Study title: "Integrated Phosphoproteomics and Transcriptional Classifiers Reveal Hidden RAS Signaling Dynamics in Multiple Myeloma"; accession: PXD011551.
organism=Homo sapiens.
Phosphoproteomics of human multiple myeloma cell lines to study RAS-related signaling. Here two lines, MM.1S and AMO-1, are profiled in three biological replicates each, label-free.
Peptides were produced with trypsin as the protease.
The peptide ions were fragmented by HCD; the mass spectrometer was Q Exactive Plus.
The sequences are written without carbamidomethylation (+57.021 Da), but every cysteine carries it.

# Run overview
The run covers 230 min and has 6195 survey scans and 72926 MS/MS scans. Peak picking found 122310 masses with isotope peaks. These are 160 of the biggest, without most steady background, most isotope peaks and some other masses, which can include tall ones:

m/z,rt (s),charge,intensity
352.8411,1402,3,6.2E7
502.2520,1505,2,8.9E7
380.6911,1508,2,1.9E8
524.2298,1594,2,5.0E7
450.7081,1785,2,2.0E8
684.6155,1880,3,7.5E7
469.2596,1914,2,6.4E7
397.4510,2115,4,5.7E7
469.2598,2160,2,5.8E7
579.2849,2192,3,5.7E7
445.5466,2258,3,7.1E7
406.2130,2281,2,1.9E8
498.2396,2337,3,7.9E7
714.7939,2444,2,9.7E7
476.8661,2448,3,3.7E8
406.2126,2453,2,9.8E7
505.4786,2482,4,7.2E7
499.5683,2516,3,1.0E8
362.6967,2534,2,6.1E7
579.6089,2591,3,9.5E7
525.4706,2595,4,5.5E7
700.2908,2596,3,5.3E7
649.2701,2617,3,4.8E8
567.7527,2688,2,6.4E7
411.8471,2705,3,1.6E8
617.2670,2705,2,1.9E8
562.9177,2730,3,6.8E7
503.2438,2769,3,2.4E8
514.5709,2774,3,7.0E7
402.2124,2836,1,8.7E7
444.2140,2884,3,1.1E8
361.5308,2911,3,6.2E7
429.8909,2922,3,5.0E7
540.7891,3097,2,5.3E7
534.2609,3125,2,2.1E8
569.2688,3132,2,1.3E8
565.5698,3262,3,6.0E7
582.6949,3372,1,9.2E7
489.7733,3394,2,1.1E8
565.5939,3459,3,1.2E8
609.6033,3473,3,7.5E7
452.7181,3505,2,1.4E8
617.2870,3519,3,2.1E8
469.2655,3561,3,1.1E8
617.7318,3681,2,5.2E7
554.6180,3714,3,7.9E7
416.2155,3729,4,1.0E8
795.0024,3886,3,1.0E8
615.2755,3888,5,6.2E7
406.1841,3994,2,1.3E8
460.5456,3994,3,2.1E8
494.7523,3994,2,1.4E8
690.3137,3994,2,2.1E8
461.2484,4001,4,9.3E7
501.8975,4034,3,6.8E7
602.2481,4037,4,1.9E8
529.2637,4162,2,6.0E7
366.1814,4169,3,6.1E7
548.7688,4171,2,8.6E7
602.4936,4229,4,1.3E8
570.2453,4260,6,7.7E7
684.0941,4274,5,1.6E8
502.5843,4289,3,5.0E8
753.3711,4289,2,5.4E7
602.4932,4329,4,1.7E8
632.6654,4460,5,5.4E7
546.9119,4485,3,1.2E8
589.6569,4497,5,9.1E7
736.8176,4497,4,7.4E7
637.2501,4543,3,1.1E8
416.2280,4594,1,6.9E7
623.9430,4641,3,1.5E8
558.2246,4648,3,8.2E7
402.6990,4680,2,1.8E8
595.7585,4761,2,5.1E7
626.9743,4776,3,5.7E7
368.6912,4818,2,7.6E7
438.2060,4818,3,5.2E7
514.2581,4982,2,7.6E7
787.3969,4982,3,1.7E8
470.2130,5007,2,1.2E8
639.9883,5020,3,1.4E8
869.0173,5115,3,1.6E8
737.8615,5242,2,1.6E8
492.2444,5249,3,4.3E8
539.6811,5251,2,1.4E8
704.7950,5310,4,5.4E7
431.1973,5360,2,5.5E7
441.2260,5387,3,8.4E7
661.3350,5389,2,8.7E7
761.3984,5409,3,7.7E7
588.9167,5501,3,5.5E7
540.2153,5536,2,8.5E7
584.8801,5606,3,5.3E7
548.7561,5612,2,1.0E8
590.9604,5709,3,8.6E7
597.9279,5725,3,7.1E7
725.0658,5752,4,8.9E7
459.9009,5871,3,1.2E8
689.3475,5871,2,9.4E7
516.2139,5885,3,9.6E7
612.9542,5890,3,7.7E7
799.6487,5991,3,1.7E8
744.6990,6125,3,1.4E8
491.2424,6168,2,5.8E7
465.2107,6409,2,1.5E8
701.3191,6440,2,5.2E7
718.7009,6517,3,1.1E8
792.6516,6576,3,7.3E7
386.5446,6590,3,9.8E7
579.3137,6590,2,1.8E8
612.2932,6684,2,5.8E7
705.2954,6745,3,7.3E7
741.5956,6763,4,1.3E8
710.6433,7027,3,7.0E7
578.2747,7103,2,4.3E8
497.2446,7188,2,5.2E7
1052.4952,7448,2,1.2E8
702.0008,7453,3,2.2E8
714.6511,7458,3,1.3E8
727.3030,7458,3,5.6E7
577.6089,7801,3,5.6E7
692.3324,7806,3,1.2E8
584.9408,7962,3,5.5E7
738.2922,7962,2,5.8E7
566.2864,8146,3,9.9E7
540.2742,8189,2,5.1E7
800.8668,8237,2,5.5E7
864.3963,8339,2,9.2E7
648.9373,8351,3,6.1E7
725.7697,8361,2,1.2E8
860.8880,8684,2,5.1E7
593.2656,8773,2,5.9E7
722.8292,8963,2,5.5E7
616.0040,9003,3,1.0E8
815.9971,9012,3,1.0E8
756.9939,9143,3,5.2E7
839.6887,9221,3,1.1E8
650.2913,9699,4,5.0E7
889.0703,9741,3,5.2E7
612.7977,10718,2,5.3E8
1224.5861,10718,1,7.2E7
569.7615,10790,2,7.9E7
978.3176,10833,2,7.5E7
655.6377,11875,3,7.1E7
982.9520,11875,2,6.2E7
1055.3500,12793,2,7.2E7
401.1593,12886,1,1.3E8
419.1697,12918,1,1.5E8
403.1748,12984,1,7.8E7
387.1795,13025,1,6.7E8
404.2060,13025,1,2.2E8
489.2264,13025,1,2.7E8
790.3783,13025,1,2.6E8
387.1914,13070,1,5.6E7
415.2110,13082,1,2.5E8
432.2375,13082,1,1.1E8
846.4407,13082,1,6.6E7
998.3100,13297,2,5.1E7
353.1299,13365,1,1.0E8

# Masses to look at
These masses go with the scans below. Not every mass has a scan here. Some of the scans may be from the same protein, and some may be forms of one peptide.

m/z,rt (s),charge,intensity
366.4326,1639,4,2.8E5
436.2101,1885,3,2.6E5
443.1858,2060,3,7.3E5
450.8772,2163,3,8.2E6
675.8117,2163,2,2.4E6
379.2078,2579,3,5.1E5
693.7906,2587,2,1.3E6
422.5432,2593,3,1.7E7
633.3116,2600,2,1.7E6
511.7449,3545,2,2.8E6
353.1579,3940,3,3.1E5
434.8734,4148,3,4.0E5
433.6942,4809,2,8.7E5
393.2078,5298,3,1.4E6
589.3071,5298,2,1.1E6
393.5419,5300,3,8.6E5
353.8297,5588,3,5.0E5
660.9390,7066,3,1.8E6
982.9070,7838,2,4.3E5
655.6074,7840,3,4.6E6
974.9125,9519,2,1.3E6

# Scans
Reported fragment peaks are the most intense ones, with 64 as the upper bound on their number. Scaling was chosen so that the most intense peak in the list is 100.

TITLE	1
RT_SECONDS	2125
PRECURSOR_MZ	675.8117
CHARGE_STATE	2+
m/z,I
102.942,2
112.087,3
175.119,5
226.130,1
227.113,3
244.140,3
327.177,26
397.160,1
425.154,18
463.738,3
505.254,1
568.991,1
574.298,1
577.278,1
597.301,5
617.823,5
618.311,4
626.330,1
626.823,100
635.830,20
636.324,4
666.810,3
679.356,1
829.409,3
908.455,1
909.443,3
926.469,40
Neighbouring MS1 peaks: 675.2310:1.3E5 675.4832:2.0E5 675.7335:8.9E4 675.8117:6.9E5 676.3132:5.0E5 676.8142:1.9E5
Ion assignments: 175.12 [y1 +R], 574.30 [y5], 829.41 [y8 +PSA], 926.47 [y9 +P], 463.74 [y9^2], 244.14 [b2 +SR], 425.15 [b3 +T[Phospho]], 908.46 [y9-18], 909.44 [y9-17], 505.25 [y10-98^2], 226.13 [b2-18], 227.11 [b2-17], 327.18 [b3-98], 679.36 [b7-98], 397.16 [a3], 626.82 [parent-98^2], 666.81 [parent-18^2], 112.09 [immonium R-17]
Shortlist:
1. SRT[Phospho]PPSAPSQSR (prob. 90%)

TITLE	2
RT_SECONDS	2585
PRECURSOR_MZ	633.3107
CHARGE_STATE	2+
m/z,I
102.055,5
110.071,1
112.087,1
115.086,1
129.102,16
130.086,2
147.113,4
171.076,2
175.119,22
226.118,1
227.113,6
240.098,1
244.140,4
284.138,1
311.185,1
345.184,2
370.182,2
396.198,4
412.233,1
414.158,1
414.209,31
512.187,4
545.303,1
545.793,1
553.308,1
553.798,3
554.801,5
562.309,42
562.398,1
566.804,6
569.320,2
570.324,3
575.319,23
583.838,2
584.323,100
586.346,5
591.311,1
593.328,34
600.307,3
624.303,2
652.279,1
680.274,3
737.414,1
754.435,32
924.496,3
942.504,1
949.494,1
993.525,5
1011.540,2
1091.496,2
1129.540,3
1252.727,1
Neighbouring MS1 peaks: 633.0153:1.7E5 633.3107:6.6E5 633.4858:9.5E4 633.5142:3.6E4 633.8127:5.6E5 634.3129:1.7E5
Ion assignments: 175.12 [y1 +R], 586.35 [y4 +PWK], 754.44 [y6 +PA], 244.14 [b2 +SR], 345.18 [b3 +T], 512.19 [b4 +S[Phospho]], 680.27 [b6 +PA], 1091.50 [b9 +PWK], 569.32 [y4-17], 737.41 [y6-17], 412.23 [y7-98^2], 924.50 [y8-98], 227.11 [b2-17], 414.21 [b4-98], 993.53 [b9-98], 652.28 [a6], 584.32 [parent-98^2], 624.30 [parent-18^2], 284.14 [int PW], 112.09 [immonium R-17]
Shortlist:
1. SRTS[Phospho]PAPWKR (prob. 99%)

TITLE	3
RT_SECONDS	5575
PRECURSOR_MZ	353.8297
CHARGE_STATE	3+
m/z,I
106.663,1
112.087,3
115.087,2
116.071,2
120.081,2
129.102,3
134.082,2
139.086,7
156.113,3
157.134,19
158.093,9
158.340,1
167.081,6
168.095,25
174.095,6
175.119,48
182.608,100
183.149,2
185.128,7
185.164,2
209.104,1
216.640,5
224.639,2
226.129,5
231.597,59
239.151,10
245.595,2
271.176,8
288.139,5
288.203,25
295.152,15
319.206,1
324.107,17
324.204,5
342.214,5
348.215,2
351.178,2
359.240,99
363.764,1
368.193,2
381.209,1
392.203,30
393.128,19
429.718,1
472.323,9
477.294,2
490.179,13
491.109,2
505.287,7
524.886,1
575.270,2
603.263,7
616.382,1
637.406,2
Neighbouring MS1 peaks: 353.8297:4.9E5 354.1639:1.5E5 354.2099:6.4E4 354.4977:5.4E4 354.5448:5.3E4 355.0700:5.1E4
Ion assignments: 175.12 [y1 +R], 288.20 [y2 +I], 359.24 [y3 +A], 472.32 [y4 +L], 324.11 [b2 +S[Phospho]R], 491.11 [b3 +S[Phospho]], 158.09 [y1-17], 271.18 [y2-17], 342.21 [y3-17], 226.13 [b2-98], 393.13 [b3-98], 490.18 [b4-98], 245.60 [b4-98^2], 603.26 [b5-98], 157.13 [int LA-28], 185.13 [int LA], 112.09 [immonium R-17]
Shortlist:
1. S[Phospho]RS[Phospho]PLAIR (prob. 99%)

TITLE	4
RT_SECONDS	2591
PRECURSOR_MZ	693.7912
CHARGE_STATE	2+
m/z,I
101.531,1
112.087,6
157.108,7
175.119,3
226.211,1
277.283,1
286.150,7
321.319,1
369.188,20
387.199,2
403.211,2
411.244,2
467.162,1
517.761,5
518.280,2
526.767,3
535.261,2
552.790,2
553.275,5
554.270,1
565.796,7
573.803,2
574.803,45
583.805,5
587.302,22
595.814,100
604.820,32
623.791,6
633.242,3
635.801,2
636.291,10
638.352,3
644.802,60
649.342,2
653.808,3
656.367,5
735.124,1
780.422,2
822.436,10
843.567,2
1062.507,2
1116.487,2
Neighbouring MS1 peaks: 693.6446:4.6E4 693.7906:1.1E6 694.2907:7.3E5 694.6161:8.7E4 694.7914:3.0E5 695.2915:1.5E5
Ion assignments: 175.12 [y1 +R], 403.21 [y3 +PM], 656.37 [y5 +PR], 286.15 [b2 +RE], 467.16 [b3 +T[Phospho]], 157.11 [y1-18], 822.44 [y7-98], 369.19 [b3-98], 633.24 [b5-98], 644.80 [parent-98^2], 112.09 [immonium R-17]
Shortlist:
1. RET[Phospho]PS[Phospho]PRPMR (prob. 99%)

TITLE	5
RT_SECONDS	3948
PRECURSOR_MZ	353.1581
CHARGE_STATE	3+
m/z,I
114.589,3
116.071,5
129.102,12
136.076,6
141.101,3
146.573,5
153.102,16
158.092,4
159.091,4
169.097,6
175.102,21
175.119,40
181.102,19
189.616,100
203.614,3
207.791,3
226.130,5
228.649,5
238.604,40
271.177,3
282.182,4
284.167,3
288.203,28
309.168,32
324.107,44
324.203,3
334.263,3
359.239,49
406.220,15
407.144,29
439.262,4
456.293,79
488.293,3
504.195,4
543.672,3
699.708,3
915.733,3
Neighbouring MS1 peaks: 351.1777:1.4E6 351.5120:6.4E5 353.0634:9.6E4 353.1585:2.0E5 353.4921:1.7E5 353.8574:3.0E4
Ion assignments: 175.12 [y1 +R], 288.20 [y2 +I], 359.24 [y3 +A], 456.29 [y4 +P], 228.65 [y4^2], 324.11 [b2 +S[Phospho]R], 158.09 [y1-17], 271.18 [y2-17], 439.26 [y4-17], 226.13 [b2-98], 407.14 [b3-98], 504.20 [b4-98], 141.10 [int PA-28], 169.10 [int PA], 282.18 [int PAI]
Shortlist:
1. S[Phospho]RT[Phospho]PPAIR (prob. 99%)

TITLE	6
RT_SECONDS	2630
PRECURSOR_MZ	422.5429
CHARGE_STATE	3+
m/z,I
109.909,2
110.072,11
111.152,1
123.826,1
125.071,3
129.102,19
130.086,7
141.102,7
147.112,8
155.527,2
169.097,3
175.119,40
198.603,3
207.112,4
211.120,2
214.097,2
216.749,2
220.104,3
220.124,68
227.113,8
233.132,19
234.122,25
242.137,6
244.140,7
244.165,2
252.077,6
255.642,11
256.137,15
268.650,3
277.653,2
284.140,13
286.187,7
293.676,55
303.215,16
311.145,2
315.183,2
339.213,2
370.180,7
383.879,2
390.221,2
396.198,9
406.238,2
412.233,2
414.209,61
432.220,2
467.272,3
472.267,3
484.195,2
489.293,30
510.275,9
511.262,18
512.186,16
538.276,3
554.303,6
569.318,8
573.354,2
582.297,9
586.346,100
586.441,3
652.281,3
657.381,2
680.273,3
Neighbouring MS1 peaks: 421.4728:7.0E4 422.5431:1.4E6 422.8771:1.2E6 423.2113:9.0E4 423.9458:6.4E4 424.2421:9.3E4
The same neutral mass as scan 2, in a different charge state. The peaks in common include scan 2's b2, b4, b6, y1 and y4.
Ion assignments: 175.12 [y1 +R], 303.22 [y2 +K], 489.29 [y3 +W], 586.35 [y4 +P], 293.68 [y4^2], 657.38 [y5 +A], 244.14 [b2 +SR], 512.19 [b4 +TS[Phospho]], 680.27 [b6 +PA], 286.19 [y2-17], 472.27 [y3-17], 569.32 [y4-17], 412.23 [y7-98^2], 227.11 [b2-17], 414.21 [b4-98], 511.26 [b5-98], 256.14 [b5-98^2], 582.30 [b6-98], 652.28 [a6], 141.10 [int PA-28], 169.10 [int PA], 284.14 [int PW], 315.18 [int WK]
Shortlist:
1. SRTS[Phospho]PAPWKR (prob. 95%)

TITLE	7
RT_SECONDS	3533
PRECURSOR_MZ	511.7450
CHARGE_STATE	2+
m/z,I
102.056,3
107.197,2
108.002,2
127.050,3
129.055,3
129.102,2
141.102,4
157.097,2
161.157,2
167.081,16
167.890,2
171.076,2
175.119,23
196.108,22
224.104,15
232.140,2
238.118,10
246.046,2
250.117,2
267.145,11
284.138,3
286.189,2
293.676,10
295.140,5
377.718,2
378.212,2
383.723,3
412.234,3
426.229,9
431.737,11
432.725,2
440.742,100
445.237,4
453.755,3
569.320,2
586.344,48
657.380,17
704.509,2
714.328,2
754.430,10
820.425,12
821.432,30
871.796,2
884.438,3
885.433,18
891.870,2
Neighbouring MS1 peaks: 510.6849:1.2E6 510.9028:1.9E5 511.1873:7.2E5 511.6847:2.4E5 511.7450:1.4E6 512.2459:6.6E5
Compared with scan 2, the neutral mass is about 243.13 Da lighter. The peaks in common include that scan's y1, y4 and y6.
Ion assignments: 175.12 [y1 +R], 586.34 [y4 +PWK], 293.68 [y4^2], 657.38 [y5 +A], 754.43 [y6 +P], 377.72 [y6^2], 286.19 [y2-17], 569.32 [y4-17], 412.23 [y7-98^2], 171.08 [b2-98]
Shortlist:
1. TS[Phospho]PAPWKR (prob. 95%)

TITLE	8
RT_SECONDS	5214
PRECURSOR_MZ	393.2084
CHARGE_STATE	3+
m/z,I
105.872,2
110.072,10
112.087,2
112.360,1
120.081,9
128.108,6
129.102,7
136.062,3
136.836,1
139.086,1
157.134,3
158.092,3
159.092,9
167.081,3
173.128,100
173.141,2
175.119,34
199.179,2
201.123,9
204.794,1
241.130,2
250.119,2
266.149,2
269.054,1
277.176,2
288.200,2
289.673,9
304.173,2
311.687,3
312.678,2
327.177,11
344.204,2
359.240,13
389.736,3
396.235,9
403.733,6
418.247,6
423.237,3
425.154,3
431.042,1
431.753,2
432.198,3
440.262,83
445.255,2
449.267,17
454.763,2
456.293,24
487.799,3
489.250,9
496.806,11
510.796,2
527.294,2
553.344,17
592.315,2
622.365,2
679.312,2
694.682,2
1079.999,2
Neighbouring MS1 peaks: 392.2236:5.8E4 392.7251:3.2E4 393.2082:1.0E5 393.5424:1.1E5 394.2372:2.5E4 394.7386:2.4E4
Ion assignments: 175.12 [y1 +R], 288.20 [y2 +I], 359.24 [y3 +A], 456.29 [y4 +P], 553.34 [y5 +P], 277.18 [y5^2], 489.25 [y8^2 +TRS[Phospho]], 201.12 [b2 +SL], 158.09 [y1-17], 622.37 [y6-98], 311.69 [y6-98^2], 389.74 [y7-98^2], 496.81 [y9-98^2], 440.26 [b4-18], 527.29 [b5-98], 312.68 [b6-98^2], 173.13 [a2], 266.15 [int PPA], 425.15 [int TRS[Phospho]], 112.09 [immonium R-17]
Shortlist:
1. SLTRS[Phospho]PPAIR (prob. 99%)

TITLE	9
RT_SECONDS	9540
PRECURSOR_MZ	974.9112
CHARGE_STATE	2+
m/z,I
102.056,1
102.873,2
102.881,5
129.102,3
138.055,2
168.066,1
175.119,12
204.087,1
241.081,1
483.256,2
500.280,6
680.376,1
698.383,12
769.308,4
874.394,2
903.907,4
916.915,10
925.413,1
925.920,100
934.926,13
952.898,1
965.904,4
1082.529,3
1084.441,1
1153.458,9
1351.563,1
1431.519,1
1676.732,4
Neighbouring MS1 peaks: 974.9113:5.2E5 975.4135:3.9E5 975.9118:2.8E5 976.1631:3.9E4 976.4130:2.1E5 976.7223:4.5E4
Ion assignments: 175.12 [y1 +R], 500.28 [y4 +PLD], 698.38 [y6 +PT], 769.31 [b6], 1084.44 [b9 +PSM], 483.26 [y4-17], 680.38 [y6-18], 1082.53 [y10-98], 1153.46 [b10-98], 1351.56 [b12-98], 1431.52 [b12-18], 1676.73 [b15-98], 925.92 [parent-98^2], 965.90 [parent-18^2]
Shortlist:
1. MSCFSRPSMS[Phospho]PTPLDR (prob. 90%)

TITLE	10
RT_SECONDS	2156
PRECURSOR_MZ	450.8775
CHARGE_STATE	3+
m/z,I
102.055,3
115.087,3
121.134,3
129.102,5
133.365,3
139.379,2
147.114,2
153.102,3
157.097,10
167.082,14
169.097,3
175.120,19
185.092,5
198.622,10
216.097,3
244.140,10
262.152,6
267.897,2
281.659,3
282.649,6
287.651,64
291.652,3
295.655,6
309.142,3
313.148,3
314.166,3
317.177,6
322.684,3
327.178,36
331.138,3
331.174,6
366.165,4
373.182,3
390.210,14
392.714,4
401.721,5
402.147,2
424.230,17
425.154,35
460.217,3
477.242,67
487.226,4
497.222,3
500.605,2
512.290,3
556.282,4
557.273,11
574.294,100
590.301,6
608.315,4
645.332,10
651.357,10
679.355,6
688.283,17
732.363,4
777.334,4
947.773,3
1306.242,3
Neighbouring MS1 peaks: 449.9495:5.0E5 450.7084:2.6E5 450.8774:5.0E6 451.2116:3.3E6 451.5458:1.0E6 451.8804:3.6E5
The same neutral mass as scan 1, at another charge. Shared peaks include scan 1's b2, b3, y1 and y5.
Ion assignments: 175.12 [y1 +R], 262.15 [y2 +S], 390.21 [y3 +Q], 477.24 [y4 +S], 574.29 [y5 +P], 287.65 [y5^2], 645.33 [y6 +A], 732.36 [y7 +S], 244.14 [b2 +SR], 425.15 [b3 +T[Phospho]], 777.33 [b7], 373.18 [y3-17], 460.22 [y4-17], 556.28 [y5-18], 557.27 [y5-17], 314.17 [y6-18^2], 327.18 [b3-98], 424.23 [b4-98], 608.32 [b6-98], 688.28 [b6-18], 679.36 [b7-98], 157.10 [int PS-28], 167.08 [int PS-18], 169.10 [int AP], 185.09 [int PS], 216.10 [int SQ], 313.15 [int PSQ]
Shortlist:
1. SRT[Phospho]PPSAPSQSR (prob. 95%)

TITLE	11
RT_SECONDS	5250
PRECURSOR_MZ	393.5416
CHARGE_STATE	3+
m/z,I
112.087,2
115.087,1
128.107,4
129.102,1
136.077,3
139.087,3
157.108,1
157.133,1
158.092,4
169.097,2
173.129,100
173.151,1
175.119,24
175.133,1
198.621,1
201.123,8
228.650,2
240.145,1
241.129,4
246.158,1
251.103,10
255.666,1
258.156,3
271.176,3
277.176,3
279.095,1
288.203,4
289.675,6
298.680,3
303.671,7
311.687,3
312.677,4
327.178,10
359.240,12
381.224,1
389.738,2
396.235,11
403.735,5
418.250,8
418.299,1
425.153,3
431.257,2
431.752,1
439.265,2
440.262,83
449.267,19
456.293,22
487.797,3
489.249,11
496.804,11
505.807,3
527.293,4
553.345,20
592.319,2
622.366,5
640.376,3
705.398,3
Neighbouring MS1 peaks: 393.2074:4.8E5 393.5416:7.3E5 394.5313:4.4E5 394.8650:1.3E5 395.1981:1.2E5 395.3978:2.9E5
Ion assignments: 175.12 [y1 +R], 288.20 [y2 +I], 359.24 [y3 +A], 456.29 [y4 +P], 228.65 [y4^2], 553.35 [y5 +P], 277.18 [y5^2], 489.25 [y8^2 +TRS[Phospho]], 201.12 [b2 +SL], 157.11 [y1-18], 158.09 [y1-17], 271.18 [y2-17], 439.27 [y4-17], 622.37 [y6-98], 311.69 [y6-98^2], 389.74 [y7-98^2], 496.80 [y9-98^2], 440.26 [b4-18], 527.29 [b5-98], 312.68 [b6-98^2], 173.13 [a2], 169.10 [int PA], 240.15 [int TR-18], 258.16 [int TR], 425.15 [int TRS[Phospho]], 112.09 [immonium R-17]
Shortlist:
1. SLTRS[Phospho]PPAIR selected as M+1 (prob. 99%)

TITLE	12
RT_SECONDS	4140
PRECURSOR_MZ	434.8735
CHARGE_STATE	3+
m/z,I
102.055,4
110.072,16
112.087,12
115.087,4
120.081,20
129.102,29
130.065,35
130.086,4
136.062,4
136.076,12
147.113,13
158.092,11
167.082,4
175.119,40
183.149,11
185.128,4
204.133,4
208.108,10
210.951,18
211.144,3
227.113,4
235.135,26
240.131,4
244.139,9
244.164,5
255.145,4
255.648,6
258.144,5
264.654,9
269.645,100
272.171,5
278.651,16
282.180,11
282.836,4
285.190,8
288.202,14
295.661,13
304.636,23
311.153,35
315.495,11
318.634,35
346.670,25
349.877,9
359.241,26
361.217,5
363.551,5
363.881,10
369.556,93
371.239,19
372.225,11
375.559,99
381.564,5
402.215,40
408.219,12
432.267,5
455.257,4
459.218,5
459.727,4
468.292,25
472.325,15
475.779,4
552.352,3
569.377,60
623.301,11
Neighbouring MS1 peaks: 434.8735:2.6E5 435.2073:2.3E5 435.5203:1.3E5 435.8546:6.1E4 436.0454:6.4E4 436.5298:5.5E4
Against scan 3, the neutral mass is about 243.13 Da heavier. Recurring here: scan 3's y1, y2, y3 and y4.
Ion assignments: 175.12 [y1 +R], 288.20 [y2 +I], 359.24 [y3 +A], 472.33 [y4 +L], 569.38 [y5 +P], 285.19 [y5^2], 244.14 [b2 +SR], 158.09 [y1-17], 552.35 [y5-17], 227.11 [b2-17], 235.14 [b4-98^2], 318.63 [b5-98^2], 459.22 [b8-98^2], 402.22 [parent-98^3], 282.18 [int PLA], 112.09 [immonium R-17]
Shortlist:
1. SRS[Phospho]RS[Phospho]PLAIR (prob. 85%)
2. S[Phospho]RSRS[Phospho]PLAIR (prob. 10%)
Localization is not certain.

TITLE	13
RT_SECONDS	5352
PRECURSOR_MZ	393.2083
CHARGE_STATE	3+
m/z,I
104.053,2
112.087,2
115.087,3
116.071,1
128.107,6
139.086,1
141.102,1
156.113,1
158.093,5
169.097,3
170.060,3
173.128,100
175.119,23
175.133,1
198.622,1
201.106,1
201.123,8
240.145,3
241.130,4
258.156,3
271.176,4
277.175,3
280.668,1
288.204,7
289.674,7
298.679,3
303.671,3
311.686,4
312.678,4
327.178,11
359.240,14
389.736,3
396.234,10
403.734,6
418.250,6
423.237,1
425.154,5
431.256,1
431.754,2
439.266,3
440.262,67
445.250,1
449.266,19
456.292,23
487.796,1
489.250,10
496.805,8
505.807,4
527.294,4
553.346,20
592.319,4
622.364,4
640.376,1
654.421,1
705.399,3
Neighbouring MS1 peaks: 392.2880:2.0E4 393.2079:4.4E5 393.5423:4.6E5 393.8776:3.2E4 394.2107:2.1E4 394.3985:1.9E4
Same precursor as scan 8, but 2 min later. Shared peaks include scan 8's b2, y1, y2, y3, y4, y5, y5^2 and y8^2.
Ion assignments: 175.12 [y1 +R], 288.20 [y2 +I], 359.24 [y3 +A], 456.29 [y4 +P], 553.35 [y5 +P], 277.18 [y5^2], 489.25 [y8^2 +TRS[Phospho]], 201.12 [b2 +SL], 158.09 [y1-17], 271.18 [y2-17], 439.27 [y4-17], 622.36 [y6-98], 311.69 [y6-98^2], 389.74 [y7-98^2], 496.81 [y9-98^2], 440.26 [b4-18], 527.29 [b5-98], 312.68 [b6-98^2], 173.13 [a2], 141.10 [int PA-28], 169.10 [int PA], 240.15 [int TR-18], 258.16 [int TR], 425.15 [int TRS[Phospho]], 112.09 [immonium R-17]
Shortlist:
1. SLTRS[Phospho]PPAIR (prob. 99%)

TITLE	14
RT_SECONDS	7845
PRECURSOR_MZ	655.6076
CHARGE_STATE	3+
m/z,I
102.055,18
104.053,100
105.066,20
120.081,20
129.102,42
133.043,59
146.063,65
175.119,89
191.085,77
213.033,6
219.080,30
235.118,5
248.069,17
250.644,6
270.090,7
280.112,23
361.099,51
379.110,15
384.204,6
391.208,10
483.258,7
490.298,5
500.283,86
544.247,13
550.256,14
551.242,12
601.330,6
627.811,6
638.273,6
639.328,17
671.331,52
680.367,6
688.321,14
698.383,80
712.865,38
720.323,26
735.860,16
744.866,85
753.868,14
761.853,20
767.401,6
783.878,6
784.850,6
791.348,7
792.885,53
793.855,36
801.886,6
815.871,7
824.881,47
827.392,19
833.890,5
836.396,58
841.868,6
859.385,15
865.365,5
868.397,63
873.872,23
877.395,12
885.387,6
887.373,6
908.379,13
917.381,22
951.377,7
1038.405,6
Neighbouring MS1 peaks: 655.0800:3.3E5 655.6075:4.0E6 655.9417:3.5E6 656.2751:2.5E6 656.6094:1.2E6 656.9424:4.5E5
Relative to scan 9, this peptide measures about 15.99 Da heavier. The peaks in common include scan 9's y1, y4 and y6.
Ion assignments: 175.12 [y1 +R], 500.28 [y4 +PLD], 250.64 [y4^2], 601.33 [y5 +T], 698.38 [y6 +P], 720.32 [y12^2], 793.86 [y13^2 +F], 873.87 [y14^2 +C], 917.38 [y15^2 +S], 219.08 [b2 +MS], 379.11 [b3 +C], 483.26 [y4-17], 680.37 [y6-18], 767.40 [y7-98], 384.20 [y7-98^2], 627.81 [y11-98^2], 671.33 [y12-98^2], 688.32 [y12-64^2], 744.87 [y13-98^2], 761.85 [y13-64^2], 784.85 [y13-18^2], 824.88 [y14-98^2], 841.87 [y14-64^2], 868.40 [y15-98^2], 885.39 [y15-64^2], 908.38 [y15-18^2], 361.10 [b3-18], 191.09 [a2], 248.07 [int SC], 391.21 [int FSR], 551.24 [int CFSR], 104.05 [immonium M], 120.08 [immonium F], 133.04 [immonium C(cam)]
Shortlist:
1. MSCFSRPSM[Oxidation]S[Phospho]PTPLDR (prob. 90%)
2. MSCFSRPS[Phospho]M[Oxidation]SPTPLDR (prob. 5%)
Localization is not certain.

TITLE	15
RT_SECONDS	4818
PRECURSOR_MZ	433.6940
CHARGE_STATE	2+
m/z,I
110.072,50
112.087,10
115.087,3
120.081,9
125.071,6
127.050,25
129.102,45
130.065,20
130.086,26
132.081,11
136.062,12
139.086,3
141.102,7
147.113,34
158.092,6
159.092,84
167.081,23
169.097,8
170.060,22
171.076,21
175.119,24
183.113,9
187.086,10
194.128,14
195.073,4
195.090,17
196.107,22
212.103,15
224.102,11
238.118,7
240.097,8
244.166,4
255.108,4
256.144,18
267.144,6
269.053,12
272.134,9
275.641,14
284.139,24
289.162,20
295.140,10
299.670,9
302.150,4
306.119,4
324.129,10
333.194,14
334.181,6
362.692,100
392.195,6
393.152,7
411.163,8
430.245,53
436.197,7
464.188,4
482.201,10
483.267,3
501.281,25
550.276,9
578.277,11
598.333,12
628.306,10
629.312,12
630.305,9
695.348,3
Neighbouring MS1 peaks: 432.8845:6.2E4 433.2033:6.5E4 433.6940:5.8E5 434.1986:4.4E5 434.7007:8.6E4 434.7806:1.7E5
Compared with scan 7, the neutral mass is about 156.10 Da lighter. Shifted by that mass, divided by the ion's charge: that scan's y4 to 430.25 (y3 here), y5 to 501.28 (y4 here), y6 to 598.33 (y5 here), y6^2 to 299.67 (y5^2 here).
Ion assignments: 147.11 [y1 +K], 333.19 [y2 +W], 430.25 [y3 +P], 501.28 [y4 +A], 598.33 [y5 +P], 299.67 [y5^2], 269.05 [b2 +TS[Phospho]], 129.10 [y1-18], 130.09 [y1-17], 483.27 [y4-18], 334.18 [y6-98^2], 171.08 [b2-98], 159.09 [immonium W]
Shortlist:
1. TS[Phospho]PAPWK (prob. 95%)

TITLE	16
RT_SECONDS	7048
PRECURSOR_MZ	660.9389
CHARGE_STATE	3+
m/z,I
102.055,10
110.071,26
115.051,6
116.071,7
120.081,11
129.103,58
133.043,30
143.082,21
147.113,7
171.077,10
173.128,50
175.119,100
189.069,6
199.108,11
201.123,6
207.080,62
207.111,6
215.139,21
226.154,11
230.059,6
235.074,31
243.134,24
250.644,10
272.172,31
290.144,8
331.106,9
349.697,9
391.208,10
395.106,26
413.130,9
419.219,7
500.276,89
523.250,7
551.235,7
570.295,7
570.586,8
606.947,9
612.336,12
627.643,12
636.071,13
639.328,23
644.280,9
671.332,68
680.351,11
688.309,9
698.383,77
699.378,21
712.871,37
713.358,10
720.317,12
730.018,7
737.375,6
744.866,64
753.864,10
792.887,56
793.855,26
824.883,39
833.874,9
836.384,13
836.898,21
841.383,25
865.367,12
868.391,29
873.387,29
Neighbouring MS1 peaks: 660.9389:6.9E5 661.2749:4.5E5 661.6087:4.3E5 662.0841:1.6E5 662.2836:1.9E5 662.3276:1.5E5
Against scan 14, the neutral mass is about 15.99 Da heavier. Recurring here: that scan's y1, y4, y4^2, y6, y12^2 and y13^2. Moved by the same mass: that scan's b2 to 235.07, b3 to 395.11.
Ion assignments: 175.12 [y1 +R], 290.14 [y2 +D], 500.28 [y4 +PL], 250.64 [y4^2], 698.38 [y6 +PT], 349.70 [y6^2], 720.32 [y12^2], 793.86 [y13^2 +F], 235.07 [b2 +M[Oxidation]S], 395.11 [b3 +C], 671.33 [y12-98^2], 744.87 [y13-98^2], 824.88 [y14-98^2], 868.39 [y15-98^2], 171.08 [b2-64], 331.11 [b3-64], 207.08 [a2], 199.11 [int PT], 391.21 [int FSR], 551.24 [int CFSR], 120.08 [immonium F], 133.04 [immonium C(cam)]
Shortlist:
1. M[Oxidation]SCFSRPSM[Oxidation]S[Phospho]PTPLDR (prob. 80%)
2. M[Oxidation]SCFSRPS[Phospho]M[Oxidation]SPTPLDR (prob. 15%)
3. M[Oxidation]SCFS[Phospho]RPSM[Oxidation]SPTPLDR (prob. 5%)
Localization is not certain.

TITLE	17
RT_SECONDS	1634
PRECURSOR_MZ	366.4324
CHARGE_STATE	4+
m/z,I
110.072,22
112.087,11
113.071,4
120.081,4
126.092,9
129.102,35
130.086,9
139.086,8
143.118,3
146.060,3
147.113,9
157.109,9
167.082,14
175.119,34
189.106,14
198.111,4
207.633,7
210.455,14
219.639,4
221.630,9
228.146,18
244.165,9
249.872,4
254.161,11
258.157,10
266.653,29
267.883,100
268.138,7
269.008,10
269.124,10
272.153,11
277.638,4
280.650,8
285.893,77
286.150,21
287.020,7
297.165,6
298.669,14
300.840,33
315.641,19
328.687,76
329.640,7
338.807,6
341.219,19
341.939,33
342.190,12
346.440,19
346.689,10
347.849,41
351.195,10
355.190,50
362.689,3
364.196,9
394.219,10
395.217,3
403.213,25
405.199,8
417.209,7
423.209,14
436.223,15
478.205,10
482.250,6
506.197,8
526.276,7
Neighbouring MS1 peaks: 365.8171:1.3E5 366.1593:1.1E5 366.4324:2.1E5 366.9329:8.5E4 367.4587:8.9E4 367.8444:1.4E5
Ion assignments: 175.12 [y1 +R], 403.21 [y3 +PM], 328.69 [y5^2 +PR], 157.11 [b2^2 +RR], 221.63 [b3^2 +E], 272.15 [b4^2 +T], 526.28 [b4-17], 355.19 [b6-98^2], 341.94 [parent-98^4], 112.09 [immonium R-17], 342.19 [parent-98^4 isotope]
Shortlist:
1. RRETPS[Phospho]PRPMR (prob. 95%)

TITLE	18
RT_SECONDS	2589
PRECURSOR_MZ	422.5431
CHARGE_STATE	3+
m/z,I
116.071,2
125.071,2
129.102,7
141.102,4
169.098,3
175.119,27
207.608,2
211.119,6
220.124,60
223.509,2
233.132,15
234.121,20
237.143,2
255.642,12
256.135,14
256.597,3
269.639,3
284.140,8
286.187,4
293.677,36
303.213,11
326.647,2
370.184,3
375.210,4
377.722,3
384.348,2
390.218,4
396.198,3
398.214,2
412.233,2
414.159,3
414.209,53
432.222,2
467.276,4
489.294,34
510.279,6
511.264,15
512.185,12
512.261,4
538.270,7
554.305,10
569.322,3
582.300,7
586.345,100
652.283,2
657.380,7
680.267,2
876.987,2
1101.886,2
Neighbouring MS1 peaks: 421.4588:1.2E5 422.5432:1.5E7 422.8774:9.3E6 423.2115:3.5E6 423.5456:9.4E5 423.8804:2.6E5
Same precursor as scan 6. Shared peaks include scan 6's b4, y1, y2, y3, y4, y4^2 and y5.
Ion assignments: 175.12 [y1 +R], 303.21 [y2 +K], 489.29 [y3 +W], 586.35 [y4 +P], 293.68 [y4^2], 657.38 [y5 +A], 377.72 [y6^2 +P], 512.19 [b4], 256.60 [b4^2], 286.19 [y2-17], 569.32 [y4-17], 412.23 [y7-98^2], 414.21 [b4-98], 207.61 [b4-98^2], 511.26 [b5-98], 256.14 [b5-98^2], 582.30 [b6-98], 141.10 [int PA-28], 169.10 [int PA], 284.14 [int PW]
Shortlist:
1. SRTS[Phospho]PAPWKR (prob. 90%)

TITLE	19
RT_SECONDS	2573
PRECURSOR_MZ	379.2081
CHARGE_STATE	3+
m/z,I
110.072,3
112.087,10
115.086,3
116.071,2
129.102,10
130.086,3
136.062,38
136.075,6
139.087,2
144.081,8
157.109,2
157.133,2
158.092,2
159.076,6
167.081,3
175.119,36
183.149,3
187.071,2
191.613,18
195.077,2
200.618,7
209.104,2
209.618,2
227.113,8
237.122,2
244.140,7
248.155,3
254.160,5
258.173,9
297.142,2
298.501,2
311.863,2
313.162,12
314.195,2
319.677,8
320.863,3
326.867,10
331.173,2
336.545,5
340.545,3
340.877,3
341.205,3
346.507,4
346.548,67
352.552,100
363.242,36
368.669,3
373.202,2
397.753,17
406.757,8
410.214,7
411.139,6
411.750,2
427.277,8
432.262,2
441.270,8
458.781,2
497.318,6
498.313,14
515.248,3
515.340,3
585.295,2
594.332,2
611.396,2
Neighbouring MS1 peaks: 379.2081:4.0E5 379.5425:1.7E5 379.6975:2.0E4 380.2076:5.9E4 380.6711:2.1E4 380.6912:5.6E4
Ion assignments: 175.12 [y1 +R], 515.34 [y4 +AIR], 258.17 [y4^2], 363.24 [y6^2 +PL], 244.14 [b2 +SR], 411.14 [b3 +S[Phospho]], 157.11 [y1-18], 158.09 [y1-17], 314.20 [y2-17], 427.28 [y3-17], 498.31 [y4-17], 611.40 [y5-17], 397.75 [y7-98^2], 227.11 [b2-17], 313.16 [b3-98], 410.21 [b4-98], 594.33 [b6-98], 432.26 [b8-98^2], 346.55 [parent-98^3], 373.20 [parent-18^3], 112.09 [immonium R-17]
Shortlist:
1. SRS[Phospho]PLAIRR (prob. 99%)

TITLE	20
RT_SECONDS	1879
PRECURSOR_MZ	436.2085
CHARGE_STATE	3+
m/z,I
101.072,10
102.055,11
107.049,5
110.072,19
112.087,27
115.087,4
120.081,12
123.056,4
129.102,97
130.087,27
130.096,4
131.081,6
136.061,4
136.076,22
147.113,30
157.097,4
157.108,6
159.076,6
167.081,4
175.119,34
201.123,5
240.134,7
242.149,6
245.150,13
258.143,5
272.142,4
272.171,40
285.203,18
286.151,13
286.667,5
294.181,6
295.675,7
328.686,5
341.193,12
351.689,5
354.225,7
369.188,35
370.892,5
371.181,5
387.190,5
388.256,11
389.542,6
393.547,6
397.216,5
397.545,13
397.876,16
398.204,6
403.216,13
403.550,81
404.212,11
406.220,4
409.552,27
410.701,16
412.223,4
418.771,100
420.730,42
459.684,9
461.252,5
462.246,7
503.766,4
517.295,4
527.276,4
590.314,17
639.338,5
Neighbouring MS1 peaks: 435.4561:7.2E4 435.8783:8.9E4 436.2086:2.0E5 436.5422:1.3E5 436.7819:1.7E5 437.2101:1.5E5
Compared with scan 4, this peptide measures about 79.96 Da lighter. Shared peaks include scan 4's b2, y1 and y3.
Ion assignments: 175.12 [y1 +R], 403.22 [y3 +PM], 328.69 [y5^2 +PR], 420.73 [y7^2 +PS], 286.15 [b2 +RE], 157.11 [y1-18], 639.34 [y5-17], 462.25 [y8-98^2], 369.19 [b3-98], 403.55 [parent-98^3], 341.19 [int SPR], 102.06 [immonium E], 112.09 [immonium R-17]
Shortlist:
1. RET[Phospho]PSPRPMR (prob. 98%)

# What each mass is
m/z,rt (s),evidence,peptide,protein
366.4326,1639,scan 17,RRETPS[Phospho]PRPMR,SRRM2
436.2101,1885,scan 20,RET[Phospho]PSPRPMR,SRRM2
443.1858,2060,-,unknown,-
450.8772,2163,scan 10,SRT[Phospho]PPSAPSQSR,SRRM2
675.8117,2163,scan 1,SRT[Phospho]PPSAPSQSR,SRRM2
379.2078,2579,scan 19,SRS[Phospho]PLAIRR,SRRM2
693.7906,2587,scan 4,RET[Phospho]PS[Phospho]PRPMR,SRRM2
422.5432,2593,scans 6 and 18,SRTS[Phospho]PAPWKR,SRRM2
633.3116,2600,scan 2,SRTS[Phospho]PAPWKR,SRRM2
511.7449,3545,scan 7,TS[Phospho]PAPWKR,SRRM2
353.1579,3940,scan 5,S[Phospho]RT[Phospho]PPAIR,SRRM2
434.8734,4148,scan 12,SRS[Phospho]RS[Phospho]PLAIR (site uncertain),SRRM2
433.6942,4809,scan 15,TS[Phospho]PAPWK,SRRM2
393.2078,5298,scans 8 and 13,SLTRS[Phospho]PPAIR,SRRM2
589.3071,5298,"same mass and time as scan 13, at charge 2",SLTRS[Phospho]PPAIR,SRRM2
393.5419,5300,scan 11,SLTRS[Phospho]PPAIR selected as M+1,SRRM2
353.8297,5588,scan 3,S[Phospho]RS[Phospho]PLAIR,SRRM2
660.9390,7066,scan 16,M[Oxidation]SCFSRPSM[Oxidation]S[Phospho]PTPLDR (site uncertain),SRRM2
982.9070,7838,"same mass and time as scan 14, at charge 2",MSCFSRPSM[Oxidation]S[Phospho]PTPLDR (site uncertain),SRRM2
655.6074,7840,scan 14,MSCFSRPSM[Oxidation]S[Phospho]PTPLDR (site uncertain),SRRM2
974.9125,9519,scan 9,MSCFSRPSMS[Phospho]PTPLDR,SRRM2

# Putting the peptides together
- Scans 1, 2, 3, 4, 5, 6, 7, 8, 9, 10, 11, 12, 13, 14, 15, 16, 17, 18, 19 and 20: 12 peptides of Serine/arginine repetitive matrix protein 2 (SRRM2, Q9UQ35). These scans cover residues 1854-1863, 2020-2027, 2042-2052, 2067-2076, 2114-2129, 2407-2418 and 2735-2745 of its 2752 residues.